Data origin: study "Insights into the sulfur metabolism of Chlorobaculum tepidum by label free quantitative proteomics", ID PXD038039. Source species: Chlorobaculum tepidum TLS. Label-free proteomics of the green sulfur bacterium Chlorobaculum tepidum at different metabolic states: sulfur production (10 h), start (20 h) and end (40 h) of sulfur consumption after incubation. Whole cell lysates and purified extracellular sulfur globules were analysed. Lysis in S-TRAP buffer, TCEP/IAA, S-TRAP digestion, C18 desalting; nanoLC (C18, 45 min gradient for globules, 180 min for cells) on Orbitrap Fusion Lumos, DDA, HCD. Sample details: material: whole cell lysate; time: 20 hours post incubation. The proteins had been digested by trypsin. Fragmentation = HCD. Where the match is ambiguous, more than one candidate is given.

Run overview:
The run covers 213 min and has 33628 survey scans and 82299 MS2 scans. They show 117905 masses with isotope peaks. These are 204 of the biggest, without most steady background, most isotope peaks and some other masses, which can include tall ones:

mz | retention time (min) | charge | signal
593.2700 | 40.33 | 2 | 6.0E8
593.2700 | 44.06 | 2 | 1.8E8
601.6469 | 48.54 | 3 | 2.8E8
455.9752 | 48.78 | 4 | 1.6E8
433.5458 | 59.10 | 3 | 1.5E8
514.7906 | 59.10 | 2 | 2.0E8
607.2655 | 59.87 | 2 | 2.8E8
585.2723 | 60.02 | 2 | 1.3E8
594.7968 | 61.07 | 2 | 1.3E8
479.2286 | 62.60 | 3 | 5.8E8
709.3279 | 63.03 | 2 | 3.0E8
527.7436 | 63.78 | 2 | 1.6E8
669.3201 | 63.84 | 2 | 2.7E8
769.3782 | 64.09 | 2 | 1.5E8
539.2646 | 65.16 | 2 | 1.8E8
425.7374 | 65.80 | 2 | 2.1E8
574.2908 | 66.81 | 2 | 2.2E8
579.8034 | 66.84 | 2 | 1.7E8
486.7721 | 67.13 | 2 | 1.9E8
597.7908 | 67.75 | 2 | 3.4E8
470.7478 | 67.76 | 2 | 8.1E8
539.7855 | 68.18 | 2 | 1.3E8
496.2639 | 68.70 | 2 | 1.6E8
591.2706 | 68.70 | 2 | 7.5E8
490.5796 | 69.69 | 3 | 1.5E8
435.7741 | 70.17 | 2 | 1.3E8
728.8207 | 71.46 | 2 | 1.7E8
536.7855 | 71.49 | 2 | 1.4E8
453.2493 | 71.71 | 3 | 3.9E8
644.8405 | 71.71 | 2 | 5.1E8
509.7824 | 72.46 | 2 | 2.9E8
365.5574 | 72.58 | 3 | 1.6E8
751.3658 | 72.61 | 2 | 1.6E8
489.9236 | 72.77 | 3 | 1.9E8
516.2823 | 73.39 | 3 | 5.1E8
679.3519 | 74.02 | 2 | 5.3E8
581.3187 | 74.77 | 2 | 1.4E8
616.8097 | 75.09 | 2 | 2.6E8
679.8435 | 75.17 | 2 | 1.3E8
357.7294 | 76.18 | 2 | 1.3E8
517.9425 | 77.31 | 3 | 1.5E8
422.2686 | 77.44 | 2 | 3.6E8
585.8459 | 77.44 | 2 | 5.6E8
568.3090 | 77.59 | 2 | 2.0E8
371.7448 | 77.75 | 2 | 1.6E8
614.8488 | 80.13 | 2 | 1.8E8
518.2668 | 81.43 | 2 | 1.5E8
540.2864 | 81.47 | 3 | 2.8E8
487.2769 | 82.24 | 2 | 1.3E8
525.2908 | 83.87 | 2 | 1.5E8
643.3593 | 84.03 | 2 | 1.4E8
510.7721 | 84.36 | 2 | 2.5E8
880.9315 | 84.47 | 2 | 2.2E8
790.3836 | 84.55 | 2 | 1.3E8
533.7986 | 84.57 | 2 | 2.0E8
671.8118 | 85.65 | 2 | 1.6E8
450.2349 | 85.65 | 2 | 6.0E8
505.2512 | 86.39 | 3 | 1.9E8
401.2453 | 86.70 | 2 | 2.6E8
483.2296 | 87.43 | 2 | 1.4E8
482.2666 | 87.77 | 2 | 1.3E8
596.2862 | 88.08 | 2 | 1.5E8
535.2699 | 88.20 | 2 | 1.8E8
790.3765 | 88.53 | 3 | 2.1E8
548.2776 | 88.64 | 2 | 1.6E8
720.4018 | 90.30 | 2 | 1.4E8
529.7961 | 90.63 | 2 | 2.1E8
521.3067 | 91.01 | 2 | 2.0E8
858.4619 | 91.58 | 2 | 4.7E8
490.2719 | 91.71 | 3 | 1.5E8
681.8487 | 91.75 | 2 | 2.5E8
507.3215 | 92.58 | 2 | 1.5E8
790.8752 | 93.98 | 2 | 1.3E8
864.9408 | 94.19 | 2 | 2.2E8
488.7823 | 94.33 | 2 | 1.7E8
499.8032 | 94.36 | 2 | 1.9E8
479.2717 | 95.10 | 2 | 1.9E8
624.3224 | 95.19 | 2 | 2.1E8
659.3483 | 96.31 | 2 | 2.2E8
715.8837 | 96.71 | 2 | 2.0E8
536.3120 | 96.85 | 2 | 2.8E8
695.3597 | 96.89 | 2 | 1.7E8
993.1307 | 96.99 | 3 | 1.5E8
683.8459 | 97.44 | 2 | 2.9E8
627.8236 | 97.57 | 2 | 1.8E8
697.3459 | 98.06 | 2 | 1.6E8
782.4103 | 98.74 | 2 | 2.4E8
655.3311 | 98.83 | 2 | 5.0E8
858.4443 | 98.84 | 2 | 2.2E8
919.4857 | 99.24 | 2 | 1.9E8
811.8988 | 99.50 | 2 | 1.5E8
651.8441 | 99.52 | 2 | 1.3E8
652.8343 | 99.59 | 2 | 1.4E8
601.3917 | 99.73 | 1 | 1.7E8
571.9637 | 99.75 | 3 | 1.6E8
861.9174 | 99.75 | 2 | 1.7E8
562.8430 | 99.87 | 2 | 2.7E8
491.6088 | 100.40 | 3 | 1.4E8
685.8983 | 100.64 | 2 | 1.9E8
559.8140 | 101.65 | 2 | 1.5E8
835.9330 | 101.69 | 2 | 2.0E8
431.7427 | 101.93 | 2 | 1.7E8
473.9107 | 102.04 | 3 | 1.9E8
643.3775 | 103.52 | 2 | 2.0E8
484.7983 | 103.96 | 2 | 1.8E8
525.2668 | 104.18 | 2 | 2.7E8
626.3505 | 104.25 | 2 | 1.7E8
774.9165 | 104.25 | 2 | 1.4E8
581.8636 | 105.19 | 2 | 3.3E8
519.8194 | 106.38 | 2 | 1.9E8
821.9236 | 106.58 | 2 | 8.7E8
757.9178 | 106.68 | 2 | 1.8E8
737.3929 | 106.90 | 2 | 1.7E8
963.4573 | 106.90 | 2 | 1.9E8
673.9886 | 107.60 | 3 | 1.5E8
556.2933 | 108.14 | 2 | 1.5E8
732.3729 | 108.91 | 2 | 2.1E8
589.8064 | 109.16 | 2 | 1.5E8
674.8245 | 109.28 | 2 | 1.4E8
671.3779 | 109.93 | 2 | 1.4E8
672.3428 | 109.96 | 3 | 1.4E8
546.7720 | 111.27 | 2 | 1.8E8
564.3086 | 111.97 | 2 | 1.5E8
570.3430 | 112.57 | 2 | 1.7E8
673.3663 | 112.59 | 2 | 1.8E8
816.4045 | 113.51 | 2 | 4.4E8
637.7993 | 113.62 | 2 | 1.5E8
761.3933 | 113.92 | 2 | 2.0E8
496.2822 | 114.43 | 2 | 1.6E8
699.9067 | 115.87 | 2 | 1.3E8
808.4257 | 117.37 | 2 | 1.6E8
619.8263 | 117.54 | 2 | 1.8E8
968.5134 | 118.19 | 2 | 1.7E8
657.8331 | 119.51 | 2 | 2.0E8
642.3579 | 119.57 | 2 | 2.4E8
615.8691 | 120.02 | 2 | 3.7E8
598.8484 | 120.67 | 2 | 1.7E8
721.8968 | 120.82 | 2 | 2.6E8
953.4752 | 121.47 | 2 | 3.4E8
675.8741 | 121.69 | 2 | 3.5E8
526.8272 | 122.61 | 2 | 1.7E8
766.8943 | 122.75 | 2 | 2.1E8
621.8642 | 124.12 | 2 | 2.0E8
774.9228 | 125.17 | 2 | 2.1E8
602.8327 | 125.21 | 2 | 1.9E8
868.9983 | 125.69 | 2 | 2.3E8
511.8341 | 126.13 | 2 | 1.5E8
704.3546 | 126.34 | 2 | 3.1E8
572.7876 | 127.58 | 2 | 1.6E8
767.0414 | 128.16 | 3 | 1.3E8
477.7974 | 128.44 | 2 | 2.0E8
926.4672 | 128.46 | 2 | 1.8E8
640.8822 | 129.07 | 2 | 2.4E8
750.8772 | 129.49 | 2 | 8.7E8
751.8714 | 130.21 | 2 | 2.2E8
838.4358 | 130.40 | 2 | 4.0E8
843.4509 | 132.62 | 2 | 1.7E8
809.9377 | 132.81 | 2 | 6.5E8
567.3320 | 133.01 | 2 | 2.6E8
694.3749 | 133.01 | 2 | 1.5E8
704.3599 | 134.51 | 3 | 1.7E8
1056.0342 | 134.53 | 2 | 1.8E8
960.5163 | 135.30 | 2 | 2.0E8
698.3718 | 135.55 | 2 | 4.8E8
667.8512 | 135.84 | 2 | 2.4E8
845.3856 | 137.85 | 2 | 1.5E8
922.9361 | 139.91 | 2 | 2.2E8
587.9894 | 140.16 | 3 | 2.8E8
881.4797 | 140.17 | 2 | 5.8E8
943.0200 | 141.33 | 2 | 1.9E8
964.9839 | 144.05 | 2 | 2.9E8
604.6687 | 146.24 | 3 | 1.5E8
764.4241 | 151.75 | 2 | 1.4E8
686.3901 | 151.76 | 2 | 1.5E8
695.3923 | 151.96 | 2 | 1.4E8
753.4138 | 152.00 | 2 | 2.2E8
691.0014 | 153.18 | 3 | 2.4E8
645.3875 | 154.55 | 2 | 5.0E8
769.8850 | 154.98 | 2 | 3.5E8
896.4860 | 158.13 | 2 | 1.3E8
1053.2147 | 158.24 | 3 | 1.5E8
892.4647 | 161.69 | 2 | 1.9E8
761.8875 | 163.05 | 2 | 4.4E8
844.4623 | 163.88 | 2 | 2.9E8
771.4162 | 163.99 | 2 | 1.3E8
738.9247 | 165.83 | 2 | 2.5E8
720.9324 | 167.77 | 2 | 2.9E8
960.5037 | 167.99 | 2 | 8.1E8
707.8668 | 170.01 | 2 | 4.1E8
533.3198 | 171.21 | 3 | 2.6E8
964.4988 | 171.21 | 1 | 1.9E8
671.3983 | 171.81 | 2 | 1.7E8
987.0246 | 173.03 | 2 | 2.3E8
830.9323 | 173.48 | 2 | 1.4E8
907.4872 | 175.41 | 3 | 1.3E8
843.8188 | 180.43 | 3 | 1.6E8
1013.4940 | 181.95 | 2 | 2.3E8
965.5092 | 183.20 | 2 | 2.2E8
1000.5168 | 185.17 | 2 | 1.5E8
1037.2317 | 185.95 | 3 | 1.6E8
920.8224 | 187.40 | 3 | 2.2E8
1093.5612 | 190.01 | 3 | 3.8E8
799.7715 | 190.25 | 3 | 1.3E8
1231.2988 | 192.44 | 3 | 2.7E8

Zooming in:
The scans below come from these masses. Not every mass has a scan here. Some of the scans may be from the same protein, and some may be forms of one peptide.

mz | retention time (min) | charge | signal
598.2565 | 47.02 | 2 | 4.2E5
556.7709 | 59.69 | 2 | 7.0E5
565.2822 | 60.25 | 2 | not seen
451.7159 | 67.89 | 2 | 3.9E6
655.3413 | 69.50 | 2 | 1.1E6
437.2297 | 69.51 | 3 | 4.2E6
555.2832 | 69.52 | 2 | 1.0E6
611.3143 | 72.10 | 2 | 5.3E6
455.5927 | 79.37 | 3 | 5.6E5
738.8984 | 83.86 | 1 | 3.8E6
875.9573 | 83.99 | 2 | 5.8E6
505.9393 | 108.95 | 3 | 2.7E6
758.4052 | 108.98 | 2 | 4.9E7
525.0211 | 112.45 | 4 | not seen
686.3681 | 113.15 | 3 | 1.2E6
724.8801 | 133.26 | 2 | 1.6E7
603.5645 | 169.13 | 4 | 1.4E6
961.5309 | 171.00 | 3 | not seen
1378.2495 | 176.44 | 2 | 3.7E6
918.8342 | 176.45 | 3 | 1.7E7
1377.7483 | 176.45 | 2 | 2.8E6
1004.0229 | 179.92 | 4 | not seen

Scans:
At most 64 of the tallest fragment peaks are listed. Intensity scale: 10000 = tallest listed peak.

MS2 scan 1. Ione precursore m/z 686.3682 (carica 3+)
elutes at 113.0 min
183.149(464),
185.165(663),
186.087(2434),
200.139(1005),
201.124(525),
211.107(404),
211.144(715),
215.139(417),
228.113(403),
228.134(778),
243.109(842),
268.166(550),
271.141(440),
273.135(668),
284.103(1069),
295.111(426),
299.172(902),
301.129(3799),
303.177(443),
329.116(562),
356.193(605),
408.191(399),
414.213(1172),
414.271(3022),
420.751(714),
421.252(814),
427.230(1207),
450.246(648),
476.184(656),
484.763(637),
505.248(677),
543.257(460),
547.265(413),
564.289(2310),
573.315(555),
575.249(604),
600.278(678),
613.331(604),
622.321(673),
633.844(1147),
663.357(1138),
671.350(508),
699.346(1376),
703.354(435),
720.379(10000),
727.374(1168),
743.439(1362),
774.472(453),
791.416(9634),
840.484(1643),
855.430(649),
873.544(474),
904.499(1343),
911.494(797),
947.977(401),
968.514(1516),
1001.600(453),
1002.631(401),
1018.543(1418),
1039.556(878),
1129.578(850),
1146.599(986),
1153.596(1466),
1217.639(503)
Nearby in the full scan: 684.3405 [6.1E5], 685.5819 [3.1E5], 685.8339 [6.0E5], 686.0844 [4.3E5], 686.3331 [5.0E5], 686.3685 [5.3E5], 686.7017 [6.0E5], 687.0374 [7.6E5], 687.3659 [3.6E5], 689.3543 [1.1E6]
Identified fragments: 186.09: b2+; 200.14: internal-KA; 228.13: internal-NL; 243.11: internal-GAN; 271.14: internal-GVN; 299.17: b3+; 303.18: y2+; 356.19: internal-NLAG; 450.25: y3+; 484.76: b10++; 547.27: y4-NH3+; 564.29: y4+; 613.33: b6+; 633.84: b13++; 663.36: y5+; 703.35: y6-NH3+; 720.38: y6+; 727.37: b7+; 791.42: y7+; 904.50: y8+; 911.49: b9+; 968.51: b10+; 1018.54: y9+; 1039.56: b11+; 1129.58: y11-NH3+; 1146.60: y11+; 1153.60: b12+; 1217.64: y12+
Sequence: ANLDKANLAGANLAGVNFQR
Match confidence: 0.99
Runners-up: nothing close
From: Pentapeptide repeat family protein (CT2067, Q8KAT8)
Probable co-eluting peptide: YHIEGVM[Oxidation]GPDEFHEELPGSGKPGLK [z=4] - 301.13: b2+; 414.21: b3+; 414.27: y4+; 543.26: b4+; 600.28: b5+; 699.35: b6+; 743.44: y8+

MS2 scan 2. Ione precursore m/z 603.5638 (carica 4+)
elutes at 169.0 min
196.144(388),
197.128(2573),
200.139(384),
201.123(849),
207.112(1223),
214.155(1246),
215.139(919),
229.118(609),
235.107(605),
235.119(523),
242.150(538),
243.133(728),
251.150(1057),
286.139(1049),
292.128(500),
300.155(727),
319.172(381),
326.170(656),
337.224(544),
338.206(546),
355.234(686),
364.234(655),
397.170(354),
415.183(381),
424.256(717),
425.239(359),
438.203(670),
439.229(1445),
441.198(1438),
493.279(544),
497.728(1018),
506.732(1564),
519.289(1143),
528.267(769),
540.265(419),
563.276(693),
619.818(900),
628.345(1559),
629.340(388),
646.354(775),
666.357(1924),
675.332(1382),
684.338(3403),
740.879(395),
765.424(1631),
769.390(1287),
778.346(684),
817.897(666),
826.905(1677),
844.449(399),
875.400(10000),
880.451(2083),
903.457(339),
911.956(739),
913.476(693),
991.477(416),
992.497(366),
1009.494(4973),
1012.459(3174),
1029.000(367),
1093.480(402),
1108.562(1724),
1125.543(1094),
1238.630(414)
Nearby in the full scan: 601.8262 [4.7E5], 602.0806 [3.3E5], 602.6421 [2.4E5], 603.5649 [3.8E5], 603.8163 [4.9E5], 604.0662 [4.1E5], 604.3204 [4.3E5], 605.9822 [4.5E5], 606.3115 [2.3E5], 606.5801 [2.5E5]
Identified fragments: 201.12: internal-IS; 207.11: internal-SF-CO; 214.16: a2+; 215.14: internal-LE-CO; 229.12: internal-LD; 235.11: internal-SF; 235.12: internal-HP; 242.15: b2+; 243.13: internal-LE; 251.15: internal-IH; 286.14: internal-GLD; 292.13: internal-SFG; 300.16: internal-GLE; 337.22: b3-H2O+; 338.21: b3-NH3+; 355.23: b3+; 364.23: internal-IIH; 415.18: internal-DGLE; 424.26: b4-H2O+; 425.24: b4-NH3+; 438.20: y7++; 439.23: y3+; 493.28: internal-EIIH; 497.73: y8-H2O++; 506.73: y8++; 563.28: y9++; 619.82: y10++; 628.35: b6-H2O+; 646.35: b6+; 675.33: y11-H2O++; 684.34: y11++; 740.88: y12++; 769.39: y13++; 778.35: y6+; 817.90: y14-H2O++; 826.91: y14++; 875.40: y7+; 911.96: y16++; 913.48: b9-H2O+; 1012.46: y8+; 1029.00: y18++; 1125.54: y9+; 1238.63: y10+
Sequence: QLISFGLDGLEIIHPSHDTYR
Match confidence: 0.99
Runners-up: nothing close
From: Polymerase/histidinol phosphatase N-terminal domain-containing protein (CT0328, Q8KFJ8)

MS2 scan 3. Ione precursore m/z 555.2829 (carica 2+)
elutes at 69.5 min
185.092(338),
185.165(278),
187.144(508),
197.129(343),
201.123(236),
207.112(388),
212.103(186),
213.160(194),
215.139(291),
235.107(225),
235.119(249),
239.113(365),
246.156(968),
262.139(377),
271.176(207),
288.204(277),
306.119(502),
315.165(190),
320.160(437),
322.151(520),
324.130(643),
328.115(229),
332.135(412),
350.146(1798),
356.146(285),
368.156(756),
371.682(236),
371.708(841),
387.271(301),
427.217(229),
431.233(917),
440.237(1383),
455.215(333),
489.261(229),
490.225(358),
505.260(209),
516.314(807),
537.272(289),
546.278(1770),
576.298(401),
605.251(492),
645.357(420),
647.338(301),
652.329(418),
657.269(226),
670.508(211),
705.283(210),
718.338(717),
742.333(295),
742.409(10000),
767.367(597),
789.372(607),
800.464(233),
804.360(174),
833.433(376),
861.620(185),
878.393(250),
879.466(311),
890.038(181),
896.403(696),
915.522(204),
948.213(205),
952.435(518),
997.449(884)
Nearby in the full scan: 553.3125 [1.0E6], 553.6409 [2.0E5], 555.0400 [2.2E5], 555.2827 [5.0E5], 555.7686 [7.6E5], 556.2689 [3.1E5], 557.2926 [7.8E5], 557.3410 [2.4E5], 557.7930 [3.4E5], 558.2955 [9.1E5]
Identified fragments: 185.17: internal-VI-CO; 213.16: internal-VI; 235.12: internal-HP; 239.11: internal-TH; 271.18: y2-NH3+; 288.20: y2+; 350.15: b3-H2O+; 356.15: internal-PEE; 368.16: b3+; 371.71: y6++; 387.27: y3+; 431.23: y7-H2O++; 440.24: y7++; 455.22: internal-PEEV; 516.31: y4+; 546.28: parent-H2O++; 645.36: y5+; 705.28: b6-H2O+; 742.41: y6+; 879.47: y7+
Sequence: ETHPEEVIR
Match confidence: 0.99
Runners-up: nothing close
From: Polymerase/histidinol phosphatase N-terminal domain-containing protein (CT0328, Q8KFJ8)

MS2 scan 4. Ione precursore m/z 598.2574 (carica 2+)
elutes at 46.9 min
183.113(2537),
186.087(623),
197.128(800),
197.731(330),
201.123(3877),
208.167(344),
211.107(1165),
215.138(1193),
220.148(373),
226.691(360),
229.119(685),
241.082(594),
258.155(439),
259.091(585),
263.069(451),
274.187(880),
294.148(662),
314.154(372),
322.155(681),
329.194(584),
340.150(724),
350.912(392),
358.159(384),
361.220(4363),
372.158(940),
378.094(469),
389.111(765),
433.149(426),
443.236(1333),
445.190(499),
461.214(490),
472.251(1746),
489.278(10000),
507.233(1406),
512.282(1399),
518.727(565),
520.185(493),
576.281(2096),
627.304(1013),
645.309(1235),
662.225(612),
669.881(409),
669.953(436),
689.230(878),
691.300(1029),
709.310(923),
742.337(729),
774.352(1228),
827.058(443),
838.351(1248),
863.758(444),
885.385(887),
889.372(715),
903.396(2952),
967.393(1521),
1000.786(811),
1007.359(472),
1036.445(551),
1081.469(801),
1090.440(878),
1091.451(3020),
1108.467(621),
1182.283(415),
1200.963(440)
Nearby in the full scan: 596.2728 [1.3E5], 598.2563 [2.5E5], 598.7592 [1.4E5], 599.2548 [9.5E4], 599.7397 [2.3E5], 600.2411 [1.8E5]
Identified fragments: 201.12: a2+; 211.11: b2-H2O+; 229.12: b2+; 258.16: y2-CH4SO+; 322.16: y2+; 329.19: y3-CH4SO+; 340.15: b3-H2O+; 358.16: b3+; 443.24: y4-CH4SO+; 507.23: y4+; 645.31: y5-CH4SO+; 709.31: y5+; 774.35: y6-CH4SO+; 838.35: y6+; 903.40: y7-CH4SO+; 967.39: y7+
Sequence: EVEEW[Oxidation]NAM[Oxidation]R
Match confidence: 0.90
Runners-up: nothing close
From: Pentapeptide repeat family protein (CT2067, Q8KAT8)

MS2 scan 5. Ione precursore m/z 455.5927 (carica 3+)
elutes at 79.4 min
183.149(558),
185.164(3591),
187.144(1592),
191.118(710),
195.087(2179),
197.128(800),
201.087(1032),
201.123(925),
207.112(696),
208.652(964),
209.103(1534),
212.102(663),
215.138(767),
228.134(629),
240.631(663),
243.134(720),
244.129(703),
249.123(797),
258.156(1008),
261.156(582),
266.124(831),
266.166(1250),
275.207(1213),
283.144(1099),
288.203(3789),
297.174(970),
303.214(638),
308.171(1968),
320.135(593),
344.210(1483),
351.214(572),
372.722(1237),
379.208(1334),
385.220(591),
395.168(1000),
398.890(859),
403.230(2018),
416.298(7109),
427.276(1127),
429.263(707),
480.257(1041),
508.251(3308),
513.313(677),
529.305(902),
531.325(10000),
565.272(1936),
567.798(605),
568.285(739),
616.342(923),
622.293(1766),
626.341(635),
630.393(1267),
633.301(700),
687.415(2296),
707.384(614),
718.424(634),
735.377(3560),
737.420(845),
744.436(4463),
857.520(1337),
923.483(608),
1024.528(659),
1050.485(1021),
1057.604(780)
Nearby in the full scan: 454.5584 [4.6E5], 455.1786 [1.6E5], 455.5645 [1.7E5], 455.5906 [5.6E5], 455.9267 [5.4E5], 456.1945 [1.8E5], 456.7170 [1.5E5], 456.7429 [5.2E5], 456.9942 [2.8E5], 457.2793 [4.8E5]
Identified fragments: 195.09: internal-GH; 201.09: internal-AE; 208.65: y3++; 209.10: internal-HA; 215.14: internal-EL-CO; 228.13: internal-LGG; 243.13: internal-EL; 266.12: internal-GHA; 266.17: y4++; 303.21: y2+; 308.17: b3+; 344.21: y6++; 351.21: a4+; 372.72: y7++; 379.21: b4+; 385.22: internal-DLR; 395.17: internal-GHAE; 398.89: y11+++; 416.30: y3+; 429.26: y8++; 480.26: a5+; 508.25: b5+; 513.31: y4-H2O+; 529.31: y10++; 531.33: y4+; 626.34: y12++; 630.39: y5+; 687.42: y6+; 707.38: a8+; 735.38: b8+; 744.44: y7+; 857.52: y8+; 1057.60: y10+
Sequence: LGHAELGGVDLRK
Match confidence: 0.99
Runners-up: nothing close
From: Pentapeptide repeat family protein (CT2067, Q8KAT8)

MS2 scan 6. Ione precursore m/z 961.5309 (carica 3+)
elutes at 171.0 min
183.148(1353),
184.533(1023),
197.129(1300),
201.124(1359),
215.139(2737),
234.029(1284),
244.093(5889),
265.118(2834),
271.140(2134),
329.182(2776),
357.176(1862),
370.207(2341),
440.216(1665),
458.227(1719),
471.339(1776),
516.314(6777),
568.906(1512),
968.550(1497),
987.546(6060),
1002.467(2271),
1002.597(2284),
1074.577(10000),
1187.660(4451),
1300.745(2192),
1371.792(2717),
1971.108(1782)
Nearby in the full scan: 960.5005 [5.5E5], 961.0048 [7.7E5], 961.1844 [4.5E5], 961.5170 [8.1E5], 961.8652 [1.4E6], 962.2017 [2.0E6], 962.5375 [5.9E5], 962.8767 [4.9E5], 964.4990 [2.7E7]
Identified fragments: 197.13: internal-LT-H2O; 201.12: internal-IS; 215.14: internal-LT; 244.09: b3+; 271.14: internal-GVN; 329.18: a4+; 357.18: b4+; 370.21: internal-PSGK; 440.22: b5-H2O+; 458.23: b5+; 516.31: y5+; 987.55: y10+; 1074.58: y11+; 1187.66: y12+; 1300.75: y13+; 1371.79: y14+
Sequence: GADLTGATLIGVNLTNALISPATTTPSGKK
Match confidence: 0.90
Runners-up: nothing close
From: Pentapeptide repeat family protein (CT2067, Q8KAT8)

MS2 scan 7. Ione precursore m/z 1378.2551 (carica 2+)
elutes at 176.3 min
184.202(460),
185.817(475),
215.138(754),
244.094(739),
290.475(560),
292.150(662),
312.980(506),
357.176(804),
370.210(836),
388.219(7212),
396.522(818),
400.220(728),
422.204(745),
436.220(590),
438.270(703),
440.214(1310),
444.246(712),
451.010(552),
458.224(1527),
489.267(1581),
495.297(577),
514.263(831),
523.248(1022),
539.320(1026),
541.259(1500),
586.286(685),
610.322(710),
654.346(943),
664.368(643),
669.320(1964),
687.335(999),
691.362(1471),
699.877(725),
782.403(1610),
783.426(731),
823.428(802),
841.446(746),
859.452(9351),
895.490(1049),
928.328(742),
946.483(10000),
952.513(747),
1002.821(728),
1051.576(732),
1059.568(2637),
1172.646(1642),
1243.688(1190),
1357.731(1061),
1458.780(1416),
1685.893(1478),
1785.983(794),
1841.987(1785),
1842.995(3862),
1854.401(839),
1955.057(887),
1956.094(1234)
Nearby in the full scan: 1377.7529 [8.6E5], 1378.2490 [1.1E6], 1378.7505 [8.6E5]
Identified fragments: 215.14: internal-LT; 244.09: b3+; 357.18: b4+; 370.21: y4-H2O+; 388.22: y4+; 400.22: internal-LTNA; 440.21: b5-H2O+; 458.22: b5+; 489.27: y5+; 586.29: b7+; 669.32: b8-H2O+; 687.34: b8+; 691.36: y7+; 782.40: b9-H2O+; 841.45: y9-H2O+; 859.45: y9+; 895.49: b10-H2O+; 946.48: y10+; 952.51: b11-H2O+; 1051.58: b12-H2O+; 1059.57: y11+; 1172.65: y12+; 1243.69: y13+; 1357.73: y14+; 1458.78: y15+; 1685.89: y17+; 1841.99: y19+; 1843.00: y19+ iso1
Sequence: GADLTGATLIGVNLTNALISPATTTPSGK selected as M+1
Match confidence: 0.98
Runners-up: nothing close
From: Pentapeptide repeat family protein (CT2067, Q8KAT8)

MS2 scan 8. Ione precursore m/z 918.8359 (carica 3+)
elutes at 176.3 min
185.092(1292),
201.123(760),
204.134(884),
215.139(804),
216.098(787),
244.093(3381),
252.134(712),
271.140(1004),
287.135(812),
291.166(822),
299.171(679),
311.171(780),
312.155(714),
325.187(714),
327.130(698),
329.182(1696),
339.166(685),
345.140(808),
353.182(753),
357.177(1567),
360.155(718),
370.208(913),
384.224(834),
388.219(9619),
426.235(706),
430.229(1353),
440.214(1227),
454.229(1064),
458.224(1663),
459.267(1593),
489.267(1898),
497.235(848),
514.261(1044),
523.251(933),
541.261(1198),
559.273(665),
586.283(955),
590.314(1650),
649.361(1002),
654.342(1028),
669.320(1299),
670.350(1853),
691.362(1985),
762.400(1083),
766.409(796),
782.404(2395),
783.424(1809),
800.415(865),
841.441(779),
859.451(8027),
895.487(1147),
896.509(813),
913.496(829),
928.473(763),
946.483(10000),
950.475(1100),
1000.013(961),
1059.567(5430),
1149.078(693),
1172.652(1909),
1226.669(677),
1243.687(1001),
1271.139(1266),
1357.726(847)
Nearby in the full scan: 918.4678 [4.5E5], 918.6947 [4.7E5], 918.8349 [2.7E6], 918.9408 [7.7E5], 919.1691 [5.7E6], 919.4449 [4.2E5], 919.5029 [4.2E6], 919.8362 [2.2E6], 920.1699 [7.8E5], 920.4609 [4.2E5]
Compared with scan 6, the neutral mass is about 128.09 Da lighter. Shared peaks include that scan's b3+, b4+ and b5+. Moved by the same mass: that scan's y5+ to 388.22 (y4+ here), y10+ to 859.45 (y9+ here), y11+ to 946.48 (y10+ here), y12+ to 1059.57 (y11+ here), y13+ to 1172.65 (y12+ here).
Identified fragments: 185.09: internal-SP; 201.12: internal-IS; 204.13: y2+; 215.14: internal-LT; 216.10: a3+; 244.09: b3+; 271.14: internal-GVN; 287.14: internal-TNA; 291.17: y3+; 299.17: internal-NAL; 329.18: a4+; 339.17: b4-H2O+; 357.18: b4+; 370.21: y4-H2O+; 384.22: internal-IGVN; 388.22: y4+; 430.23: y9++; 440.21: b5-H2O+; 458.22: b5+; 489.27: y5+; 497.24: b6-H2O+; 586.28: b7+; 590.31: y6+; 669.32: b8-H2O+; 691.36: y7+; 762.40: y8+; 782.40: b9-H2O+; 800.42: b9+; 841.44: y9-H2O+; 859.45: y9+; 895.49: b10-H2O+; 913.50: b10+; 928.47: y10-H2O+; 946.48: y10+; 1059.57: y11+; 1172.65: y12+; 1226.67: y13-NH3+; 1243.69: y13+; 1357.73: y14+
Sequence: GADLTGATLIGVNLTNALISPATTTPSGK
Match confidence: 0.99
Runners-up: nothing close
From: Pentapeptide repeat family protein (CT2067, Q8KAT8)

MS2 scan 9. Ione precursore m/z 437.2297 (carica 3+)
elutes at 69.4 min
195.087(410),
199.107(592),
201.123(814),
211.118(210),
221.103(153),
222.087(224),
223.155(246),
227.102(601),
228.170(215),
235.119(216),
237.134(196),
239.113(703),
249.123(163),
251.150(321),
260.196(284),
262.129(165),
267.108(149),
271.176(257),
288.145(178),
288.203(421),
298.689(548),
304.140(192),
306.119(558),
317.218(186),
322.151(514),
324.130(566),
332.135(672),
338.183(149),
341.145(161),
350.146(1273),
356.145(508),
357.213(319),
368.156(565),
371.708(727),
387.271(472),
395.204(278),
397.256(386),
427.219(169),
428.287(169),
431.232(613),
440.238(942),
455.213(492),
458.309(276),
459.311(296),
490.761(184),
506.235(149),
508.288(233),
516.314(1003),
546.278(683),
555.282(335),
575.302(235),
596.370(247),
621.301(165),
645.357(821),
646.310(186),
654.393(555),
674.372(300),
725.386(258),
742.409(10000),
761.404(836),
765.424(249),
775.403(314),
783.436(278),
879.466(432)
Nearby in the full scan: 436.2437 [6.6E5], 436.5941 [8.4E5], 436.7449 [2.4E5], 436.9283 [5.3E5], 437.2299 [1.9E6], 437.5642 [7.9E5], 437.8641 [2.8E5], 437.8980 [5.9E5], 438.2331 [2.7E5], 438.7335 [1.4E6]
Compared with scan 3, this peptide measures about 200.12 Da heavier. The two peak together, so the shorter may have broken off the longer in the ion source. Recurring here: that scan's y2+, y3+, y4+, y5+, y6+, y6++, y7+ and y7++.
Identified fragments: 199.11: internal-PE-CO; 201.12: b2+; 211.12: internal-TH-CO; 221.10: internal-TH-H2O; 227.10: internal-PE; 235.12: internal-HP; 239.11: internal-TH; 271.18: y2-NH3+; 288.20: y2+; 350.15: internal-ETH-H2O; 356.15: internal-PEE; 368.16: internal-ETH; 371.71: y6++; 387.27: y3+; 440.24: y7++; 455.21: internal-PEEV; 490.76: y8++; 516.31: y4+; 546.28: y9-H2O++; 555.28: y9++; 645.36: y5+; 725.39: y6-NH3+; 742.41: y6+; 879.47: y7+
Sequence: SIETHPEEVIR
Match confidence: 0.99
Runners-up: nothing close
From: Polymerase/histidinol phosphatase N-terminal domain-containing protein (CT0328, Q8KFJ8)
Probable co-eluting peptide: VKVTPEGTVHIK [z=3] - 228.17: b2+; 260.20: y2+; 397.26: y3+; 428.29: b4+; 654.39: y6+; 783.44: y7+

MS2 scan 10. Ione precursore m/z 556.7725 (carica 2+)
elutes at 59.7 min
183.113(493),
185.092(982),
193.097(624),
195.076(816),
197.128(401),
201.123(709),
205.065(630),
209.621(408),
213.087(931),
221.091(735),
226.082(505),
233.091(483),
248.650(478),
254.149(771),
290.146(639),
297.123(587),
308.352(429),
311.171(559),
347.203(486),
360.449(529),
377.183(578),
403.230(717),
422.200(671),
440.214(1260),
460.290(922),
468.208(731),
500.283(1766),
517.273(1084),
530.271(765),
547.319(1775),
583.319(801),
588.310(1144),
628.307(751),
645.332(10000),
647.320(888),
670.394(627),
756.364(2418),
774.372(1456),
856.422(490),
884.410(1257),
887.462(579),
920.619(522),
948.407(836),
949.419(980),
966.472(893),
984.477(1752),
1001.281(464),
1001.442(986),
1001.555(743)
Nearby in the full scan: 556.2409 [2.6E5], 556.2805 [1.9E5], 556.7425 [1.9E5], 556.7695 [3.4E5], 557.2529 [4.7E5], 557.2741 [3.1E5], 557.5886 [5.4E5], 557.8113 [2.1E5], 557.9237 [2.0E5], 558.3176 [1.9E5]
Identified fragments: 226.08: b3+; 290.15: y2+; 403.23: y3+; 440.21: a5+; 468.21: b5+; 517.27: y4+; 588.31: y5+; 628.31: y6-NH3+; 645.33: y6+; 756.36: y7-H2O+; 774.37: y7+; 887.46: y8+; 966.47: y9-H2O+; 984.48: y9+
Sequence: GAN[Ammonia-loss]LEGANLDR
Match confidence: 0.75
Runners-up: nothing close
From: Pentapeptide repeat family protein (CT2067, Q8KAT8), if the peptide is right

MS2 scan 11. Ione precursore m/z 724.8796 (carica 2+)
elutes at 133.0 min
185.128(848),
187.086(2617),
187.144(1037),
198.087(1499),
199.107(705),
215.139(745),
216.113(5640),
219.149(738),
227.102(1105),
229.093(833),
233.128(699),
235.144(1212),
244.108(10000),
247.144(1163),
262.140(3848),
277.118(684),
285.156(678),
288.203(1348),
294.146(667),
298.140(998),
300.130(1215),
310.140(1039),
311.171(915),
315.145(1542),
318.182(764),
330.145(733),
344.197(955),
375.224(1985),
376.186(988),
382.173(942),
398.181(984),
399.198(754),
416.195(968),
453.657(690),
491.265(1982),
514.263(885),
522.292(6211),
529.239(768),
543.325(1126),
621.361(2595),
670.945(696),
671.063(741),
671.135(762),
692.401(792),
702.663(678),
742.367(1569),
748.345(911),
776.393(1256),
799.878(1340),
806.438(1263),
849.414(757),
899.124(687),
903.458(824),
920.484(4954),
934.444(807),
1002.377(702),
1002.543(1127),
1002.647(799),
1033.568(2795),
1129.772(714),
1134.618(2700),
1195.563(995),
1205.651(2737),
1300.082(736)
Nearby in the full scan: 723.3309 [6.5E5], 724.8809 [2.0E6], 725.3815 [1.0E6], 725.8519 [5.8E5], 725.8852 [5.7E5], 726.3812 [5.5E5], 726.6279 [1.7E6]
Identified fragments: 187.14: internal-TL-CO; 215.14: internal-TL; 216.11: a2+; 219.15: internal-VF-CO; 229.09: internal-NN; 244.11: b2+; 247.14: internal-VF; 262.14: y2+; 285.16: internal-NAV; 300.13: internal-NNA; 315.15: b3+; 318.18: internal-AVF; 375.22: y3+; 376.19: internal-FID; 398.18: b4-H2O+; 399.20: internal-NNAV; 416.20: b4+; 522.29: y4+; 621.36: y5+; 692.40: y6+; 806.44: y7+; 903.46: y8-NH3+; 920.48: y8+; 1033.57: y9+; 1134.62: y10+; 1205.65: y11+
Sequence: GWATLNNAVFIDK
Match confidence: 0.99
Runners-up: nothing close
From: Pentapeptide repeat family protein (CT2067, Q8KAT8)

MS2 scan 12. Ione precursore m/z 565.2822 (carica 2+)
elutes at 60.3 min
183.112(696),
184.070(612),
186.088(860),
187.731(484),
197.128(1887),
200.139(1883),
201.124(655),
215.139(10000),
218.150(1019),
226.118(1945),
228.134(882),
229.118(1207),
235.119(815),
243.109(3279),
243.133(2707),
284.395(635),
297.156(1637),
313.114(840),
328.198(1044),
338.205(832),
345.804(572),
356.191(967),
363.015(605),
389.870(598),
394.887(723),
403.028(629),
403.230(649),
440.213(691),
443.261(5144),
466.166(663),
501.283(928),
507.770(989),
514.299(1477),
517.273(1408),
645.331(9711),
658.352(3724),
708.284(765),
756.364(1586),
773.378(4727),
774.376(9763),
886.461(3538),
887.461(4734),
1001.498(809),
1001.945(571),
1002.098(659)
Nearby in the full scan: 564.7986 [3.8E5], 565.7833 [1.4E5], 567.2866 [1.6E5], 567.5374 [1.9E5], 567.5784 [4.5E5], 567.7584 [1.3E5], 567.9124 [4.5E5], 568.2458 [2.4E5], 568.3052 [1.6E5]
Identified fragments: 243.11: b3+; 328.20: a4+; 356.19: b4+; 403.23: y3+; 517.27: y4+; 645.33: y6+; 756.36: y7-H2O+; 774.38: y7+; 887.46: y8+; 1001.50: y9+
Sequence: GANLEGANLDR
Match confidence: 0.99
Runners-up: nothing close
From: Pentapeptide repeat family protein (CT2067, Q8KAT8)
Probable co-eluting peptide: EILDGSAPQAK [z=2] - 218.15: y2+; 243.13: b2+; 443.26: y4+; 514.30: y5+; 658.35: y7+; 773.38: y8+; 886.46: y9+

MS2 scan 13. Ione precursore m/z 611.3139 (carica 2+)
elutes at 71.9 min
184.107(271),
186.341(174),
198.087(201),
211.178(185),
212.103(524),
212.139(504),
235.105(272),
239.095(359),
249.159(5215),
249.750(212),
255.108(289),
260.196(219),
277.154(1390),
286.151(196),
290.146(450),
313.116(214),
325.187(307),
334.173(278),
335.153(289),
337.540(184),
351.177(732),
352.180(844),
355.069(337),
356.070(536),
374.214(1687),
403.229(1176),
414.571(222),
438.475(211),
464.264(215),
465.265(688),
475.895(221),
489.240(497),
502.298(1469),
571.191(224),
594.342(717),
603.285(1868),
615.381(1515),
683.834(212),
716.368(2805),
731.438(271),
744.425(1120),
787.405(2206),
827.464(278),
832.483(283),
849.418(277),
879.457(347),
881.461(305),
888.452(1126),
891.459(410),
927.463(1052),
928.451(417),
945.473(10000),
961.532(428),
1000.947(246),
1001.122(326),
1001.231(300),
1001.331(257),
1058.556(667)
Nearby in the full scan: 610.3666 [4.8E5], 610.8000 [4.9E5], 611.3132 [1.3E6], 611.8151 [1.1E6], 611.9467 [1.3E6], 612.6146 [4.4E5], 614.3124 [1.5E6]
Identified fragments: 249.16: a2+; 277.15: b2+; 286.15: y2-NH3+; 334.17: b3+; 374.21: y3+; 489.24: y4+; 603.29: y5+; 716.37: y6+; 787.41: y7+; 888.45: y8+; 927.46: y9-H2O+; 928.45: y9-NH3+; 945.47: y9+; 1058.56: y10+
Sequence: YLGTALNDAQR
Match confidence: 0.90
Runners-up: nothing close
Probable co-eluting peptide: GTGNM[Oxidation]ELVLDR [z=2] - 290.15: y2+; 403.23: y3+; 502.30: y4+; 615.38: y5+; 744.43: y6+; 891.46: y7+

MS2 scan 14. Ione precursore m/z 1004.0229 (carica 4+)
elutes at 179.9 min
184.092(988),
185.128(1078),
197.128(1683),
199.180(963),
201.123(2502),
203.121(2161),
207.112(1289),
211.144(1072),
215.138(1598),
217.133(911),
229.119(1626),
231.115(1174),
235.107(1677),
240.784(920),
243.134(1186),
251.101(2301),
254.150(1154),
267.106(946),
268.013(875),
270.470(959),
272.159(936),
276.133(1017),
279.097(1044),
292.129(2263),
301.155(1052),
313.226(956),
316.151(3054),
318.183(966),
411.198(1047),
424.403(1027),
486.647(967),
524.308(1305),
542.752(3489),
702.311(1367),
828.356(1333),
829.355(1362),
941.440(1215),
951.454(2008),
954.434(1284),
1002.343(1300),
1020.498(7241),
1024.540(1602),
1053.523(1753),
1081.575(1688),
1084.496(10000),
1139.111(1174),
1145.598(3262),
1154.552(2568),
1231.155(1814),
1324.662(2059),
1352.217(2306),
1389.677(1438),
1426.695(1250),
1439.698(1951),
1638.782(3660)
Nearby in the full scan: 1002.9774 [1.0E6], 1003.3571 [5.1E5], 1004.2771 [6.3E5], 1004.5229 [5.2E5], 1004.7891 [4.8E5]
Identified fragments: 185.13: b2+; 254.15: b3-H2O+; 272.16: b3+; 316.15: internal-DTV; 524.31: internal-PLALE; 542.75: y10++; 702.31: y6+; 954.43: b9+; 1020.50: y10-CH4SO+; 1024.54: b20++; 1053.52: b10+; 1084.50: y10+; 1145.60: b22++; 1154.55: b11+; 1324.66: b13+; 1439.70: b14+; 1638.78: b16+
Sequence: AISITDHDTVTGIDQAKPLALELGLELIPGVEM[Oxidation]SSAYK selected as M+1
Match confidence: 0.70
Runners-up: AISITDHDTVTGIDQ[Deamidated]AKPLALELGLELIPGVEM[Oxidation]SSAYK (prob. 0.05)
Deamidation and a 13C precursor both add about 1 Da.
From: Polymerase/histidinol phosphatase N-terminal domain-containing protein (CT0328, Q8KFJ8), if the peptide is right

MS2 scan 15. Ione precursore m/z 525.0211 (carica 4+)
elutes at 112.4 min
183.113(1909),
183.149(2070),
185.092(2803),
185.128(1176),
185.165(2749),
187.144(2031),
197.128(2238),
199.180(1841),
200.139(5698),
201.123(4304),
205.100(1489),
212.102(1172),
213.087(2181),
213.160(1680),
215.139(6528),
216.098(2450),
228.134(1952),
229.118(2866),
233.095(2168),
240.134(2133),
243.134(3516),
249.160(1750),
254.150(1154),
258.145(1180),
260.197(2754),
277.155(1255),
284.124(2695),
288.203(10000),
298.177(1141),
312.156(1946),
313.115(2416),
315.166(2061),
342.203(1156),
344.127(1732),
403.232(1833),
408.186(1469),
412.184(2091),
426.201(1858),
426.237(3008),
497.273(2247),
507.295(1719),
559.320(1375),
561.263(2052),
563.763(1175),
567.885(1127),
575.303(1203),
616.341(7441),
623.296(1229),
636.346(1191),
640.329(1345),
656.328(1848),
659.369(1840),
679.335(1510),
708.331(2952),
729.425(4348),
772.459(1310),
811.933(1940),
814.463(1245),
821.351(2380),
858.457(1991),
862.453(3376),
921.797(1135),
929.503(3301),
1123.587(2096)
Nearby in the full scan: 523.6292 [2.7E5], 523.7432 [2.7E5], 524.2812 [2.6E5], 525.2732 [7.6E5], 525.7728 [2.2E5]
Identified fragments: 215.14: a2+; 228.13: internal-LGG; 243.13: b2+; 288.20: y2+; 403.23: y3+; 559.32: y5+; 575.30: y16+++; 616.34: y6+; 729.43: y7+; 811.93: y15++; 862.45: y16++; 929.50: y9+; 1123.59: y11+
Sequence: IEMTEEKLGHAELGGVDLR
Match confidence: 0.99
Runners-up: nothing close
From: Pentapeptide repeat family protein (CT2067, Q8KAT8)

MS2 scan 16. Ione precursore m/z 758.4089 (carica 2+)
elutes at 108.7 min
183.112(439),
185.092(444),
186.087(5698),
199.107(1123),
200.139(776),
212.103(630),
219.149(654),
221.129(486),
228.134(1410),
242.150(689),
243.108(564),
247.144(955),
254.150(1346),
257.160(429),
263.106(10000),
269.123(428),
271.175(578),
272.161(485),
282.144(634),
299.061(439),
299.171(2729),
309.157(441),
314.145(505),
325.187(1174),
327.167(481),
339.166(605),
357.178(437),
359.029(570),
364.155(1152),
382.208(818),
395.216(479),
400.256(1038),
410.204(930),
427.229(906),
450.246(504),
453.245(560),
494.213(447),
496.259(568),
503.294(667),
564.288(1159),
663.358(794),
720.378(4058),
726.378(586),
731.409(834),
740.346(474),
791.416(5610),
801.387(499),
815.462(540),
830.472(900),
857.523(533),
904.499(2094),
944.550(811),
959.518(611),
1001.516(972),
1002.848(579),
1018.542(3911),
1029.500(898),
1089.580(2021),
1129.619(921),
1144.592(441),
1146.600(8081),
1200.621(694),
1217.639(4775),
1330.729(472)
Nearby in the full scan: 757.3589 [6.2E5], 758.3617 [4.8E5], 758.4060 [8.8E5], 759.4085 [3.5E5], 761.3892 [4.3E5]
Relative to scan 1, this peptide measures about 541.28 Da lighter. Recurring here: scan 1's y4+, y5+, y6+, y7+, y8+, y9+, y11+ and y12+. Moved by the same mass: scan 1's b10+ to 427.23 (b5+ here).
Identified fragments: 186.09: b2+; 200.14: internal-NL-CO; 228.13: internal-NL; 242.15: internal-LAG; 243.11: internal-GAN; 271.18: a3+; 282.14: b3-NH3+; 299.17: b3+; 314.15: internal-AGAN; 410.20: b5-NH3+; 427.23: b5+; 450.25: y3+; 564.29: y4+; 663.36: y5+; 720.38: y6+; 791.42: y7+; 904.50: y8+; 1001.52: y9-NH3+; 1018.54: y9+; 1089.58: y10+; 1146.60: y11+; 1200.62: y12-NH3+; 1217.64: y12+; 1330.73: y13+
Sequence: ANLAGANLAGVNFQR
Match confidence: 0.90
Runners-up: nothing close
From: Pentapeptide repeat family protein (CT2067, Q8KAT8)

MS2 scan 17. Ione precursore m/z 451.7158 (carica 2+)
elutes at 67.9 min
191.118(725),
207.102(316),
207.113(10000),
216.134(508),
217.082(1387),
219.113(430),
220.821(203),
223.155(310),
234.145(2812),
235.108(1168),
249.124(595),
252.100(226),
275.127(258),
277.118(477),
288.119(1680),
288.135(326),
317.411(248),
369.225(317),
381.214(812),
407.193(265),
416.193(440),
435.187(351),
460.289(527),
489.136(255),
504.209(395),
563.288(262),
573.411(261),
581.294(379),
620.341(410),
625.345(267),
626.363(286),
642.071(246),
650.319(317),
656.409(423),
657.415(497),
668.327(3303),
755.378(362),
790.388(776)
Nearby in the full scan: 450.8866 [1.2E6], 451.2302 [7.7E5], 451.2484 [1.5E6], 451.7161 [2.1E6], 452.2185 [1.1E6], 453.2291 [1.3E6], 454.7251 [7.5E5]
Identified fragments: 191.12: internal-AF-CO; 207.11: a2+; 216.13: y2-H2O+; 217.08: internal-SE; 219.11: internal-AF; 234.15: y2+; 235.11: b2+; 288.12: internal-SEA; 381.21: y3+; 435.19: internal-FSEA; 504.21: b5-H2O+; 563.29: y5-H2O+; 581.29: y5+; 650.32: y6-H2O+; 668.33: y6+
Sequence: SFSEAFSK
Match confidence: 0.70
Runners-up: nothing close
From: Polymerase/histidinol phosphatase N-terminal domain-containing protein (CT0328, Q8KFJ8), if the peptide is right

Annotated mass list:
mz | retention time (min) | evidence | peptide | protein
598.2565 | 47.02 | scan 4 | EVEEW[Oxidation]NAM[Oxidation]R | Pentapeptide repeat family protein (Q8KAT8)
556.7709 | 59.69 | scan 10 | GAN[Ammonia-loss]LEGANLDR (uncertain) | Pentapeptide repeat family protein (Q8KAT8), if the peptide is right
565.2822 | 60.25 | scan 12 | GANLEGANLDR | Pentapeptide repeat family protein (Q8KAT8)
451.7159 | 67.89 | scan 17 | SFSEAFSK (uncertain) | Polymerase/histidinol phosphatase N-terminal domain-containing protein (Q8KFJ8), if the peptide is right
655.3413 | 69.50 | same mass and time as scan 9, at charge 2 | SIETHPEEVIR | Polymerase/histidinol phosphatase N-terminal domain-containing protein (Q8KFJ8)
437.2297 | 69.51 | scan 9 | SIETHPEEVIR | Polymerase/histidinol phosphatase N-terminal domain-containing protein (Q8KFJ8)
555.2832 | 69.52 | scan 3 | ETHPEEVIR | Polymerase/histidinol phosphatase N-terminal domain-containing protein (Q8KFJ8)
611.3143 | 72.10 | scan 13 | YLGTALNDAQR | -
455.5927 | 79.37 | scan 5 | LGHAELGGVDLRK | Pentapeptide repeat family protein (Q8KAT8)
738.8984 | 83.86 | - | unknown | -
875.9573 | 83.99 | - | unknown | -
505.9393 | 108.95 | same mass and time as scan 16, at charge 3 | ANLAGANLAGVNFQR | Pentapeptide repeat family protein (Q8KAT8)
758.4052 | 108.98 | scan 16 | ANLAGANLAGVNFQR | Pentapeptide repeat family protein (Q8KAT8)
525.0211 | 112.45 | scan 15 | IEMTEEKLGHAELGGVDLR | Pentapeptide repeat family protein (Q8KAT8)
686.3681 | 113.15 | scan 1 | ANLDKANLAGANLAGVNFQR | Pentapeptide repeat family protein (Q8KAT8)
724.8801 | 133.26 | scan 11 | GWATLNNAVFIDK | Pentapeptide repeat family protein (Q8KAT8)
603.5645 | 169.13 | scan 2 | QLISFGLDGLEIIHPSHDTYR | Polymerase/histidinol phosphatase N-terminal domain-containing protein (Q8KFJ8)
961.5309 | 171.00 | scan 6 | GADLTGATLIGVNLTNALISPATTTPSGKK | Pentapeptide repeat family protein (Q8KAT8)
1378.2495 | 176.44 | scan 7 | GADLTGATLIGVNLTNALISPATTTPSGK selected as M+1 | Pentapeptide repeat family protein (Q8KAT8)
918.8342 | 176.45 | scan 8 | GADLTGATLIGVNLTNALISPATTTPSGK | Pentapeptide repeat family protein (Q8KAT8)
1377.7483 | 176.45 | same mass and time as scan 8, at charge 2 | GADLTGATLIGVNLTNALISPATTTPSGK | Pentapeptide repeat family protein (Q8KAT8)
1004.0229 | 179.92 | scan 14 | AISITDHDTVTGIDQAKPLALELGLELIPGVEM[Oxidation]SSAYK selected as M+1 (uncertain) | Polymerase/histidinol phosphatase N-terminal domain-containing protein (Q8KFJ8), if the peptide is right

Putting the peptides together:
- Scans 1, 4, 5, 6, 7, 8, 11, 12, 15 and 16: 9 peptides of Pentapeptide repeat family protein (CT2067, Q8KAT8). These scans cover residues 259-267, 275-294, 305-324, 334-344, 394-423 and 427-439 of its 439 residues. Scan 10 may belong here too.
- Scans 2, 3 and 9: 3 peptides of Polymerase/histidinol phosphatase N-terminal domain-containing protein (CT0328, Q8KFJ8). These scans cover residues 179-189 and 214-234 of its 288 residues. Scans 14 and 17 may belong here too.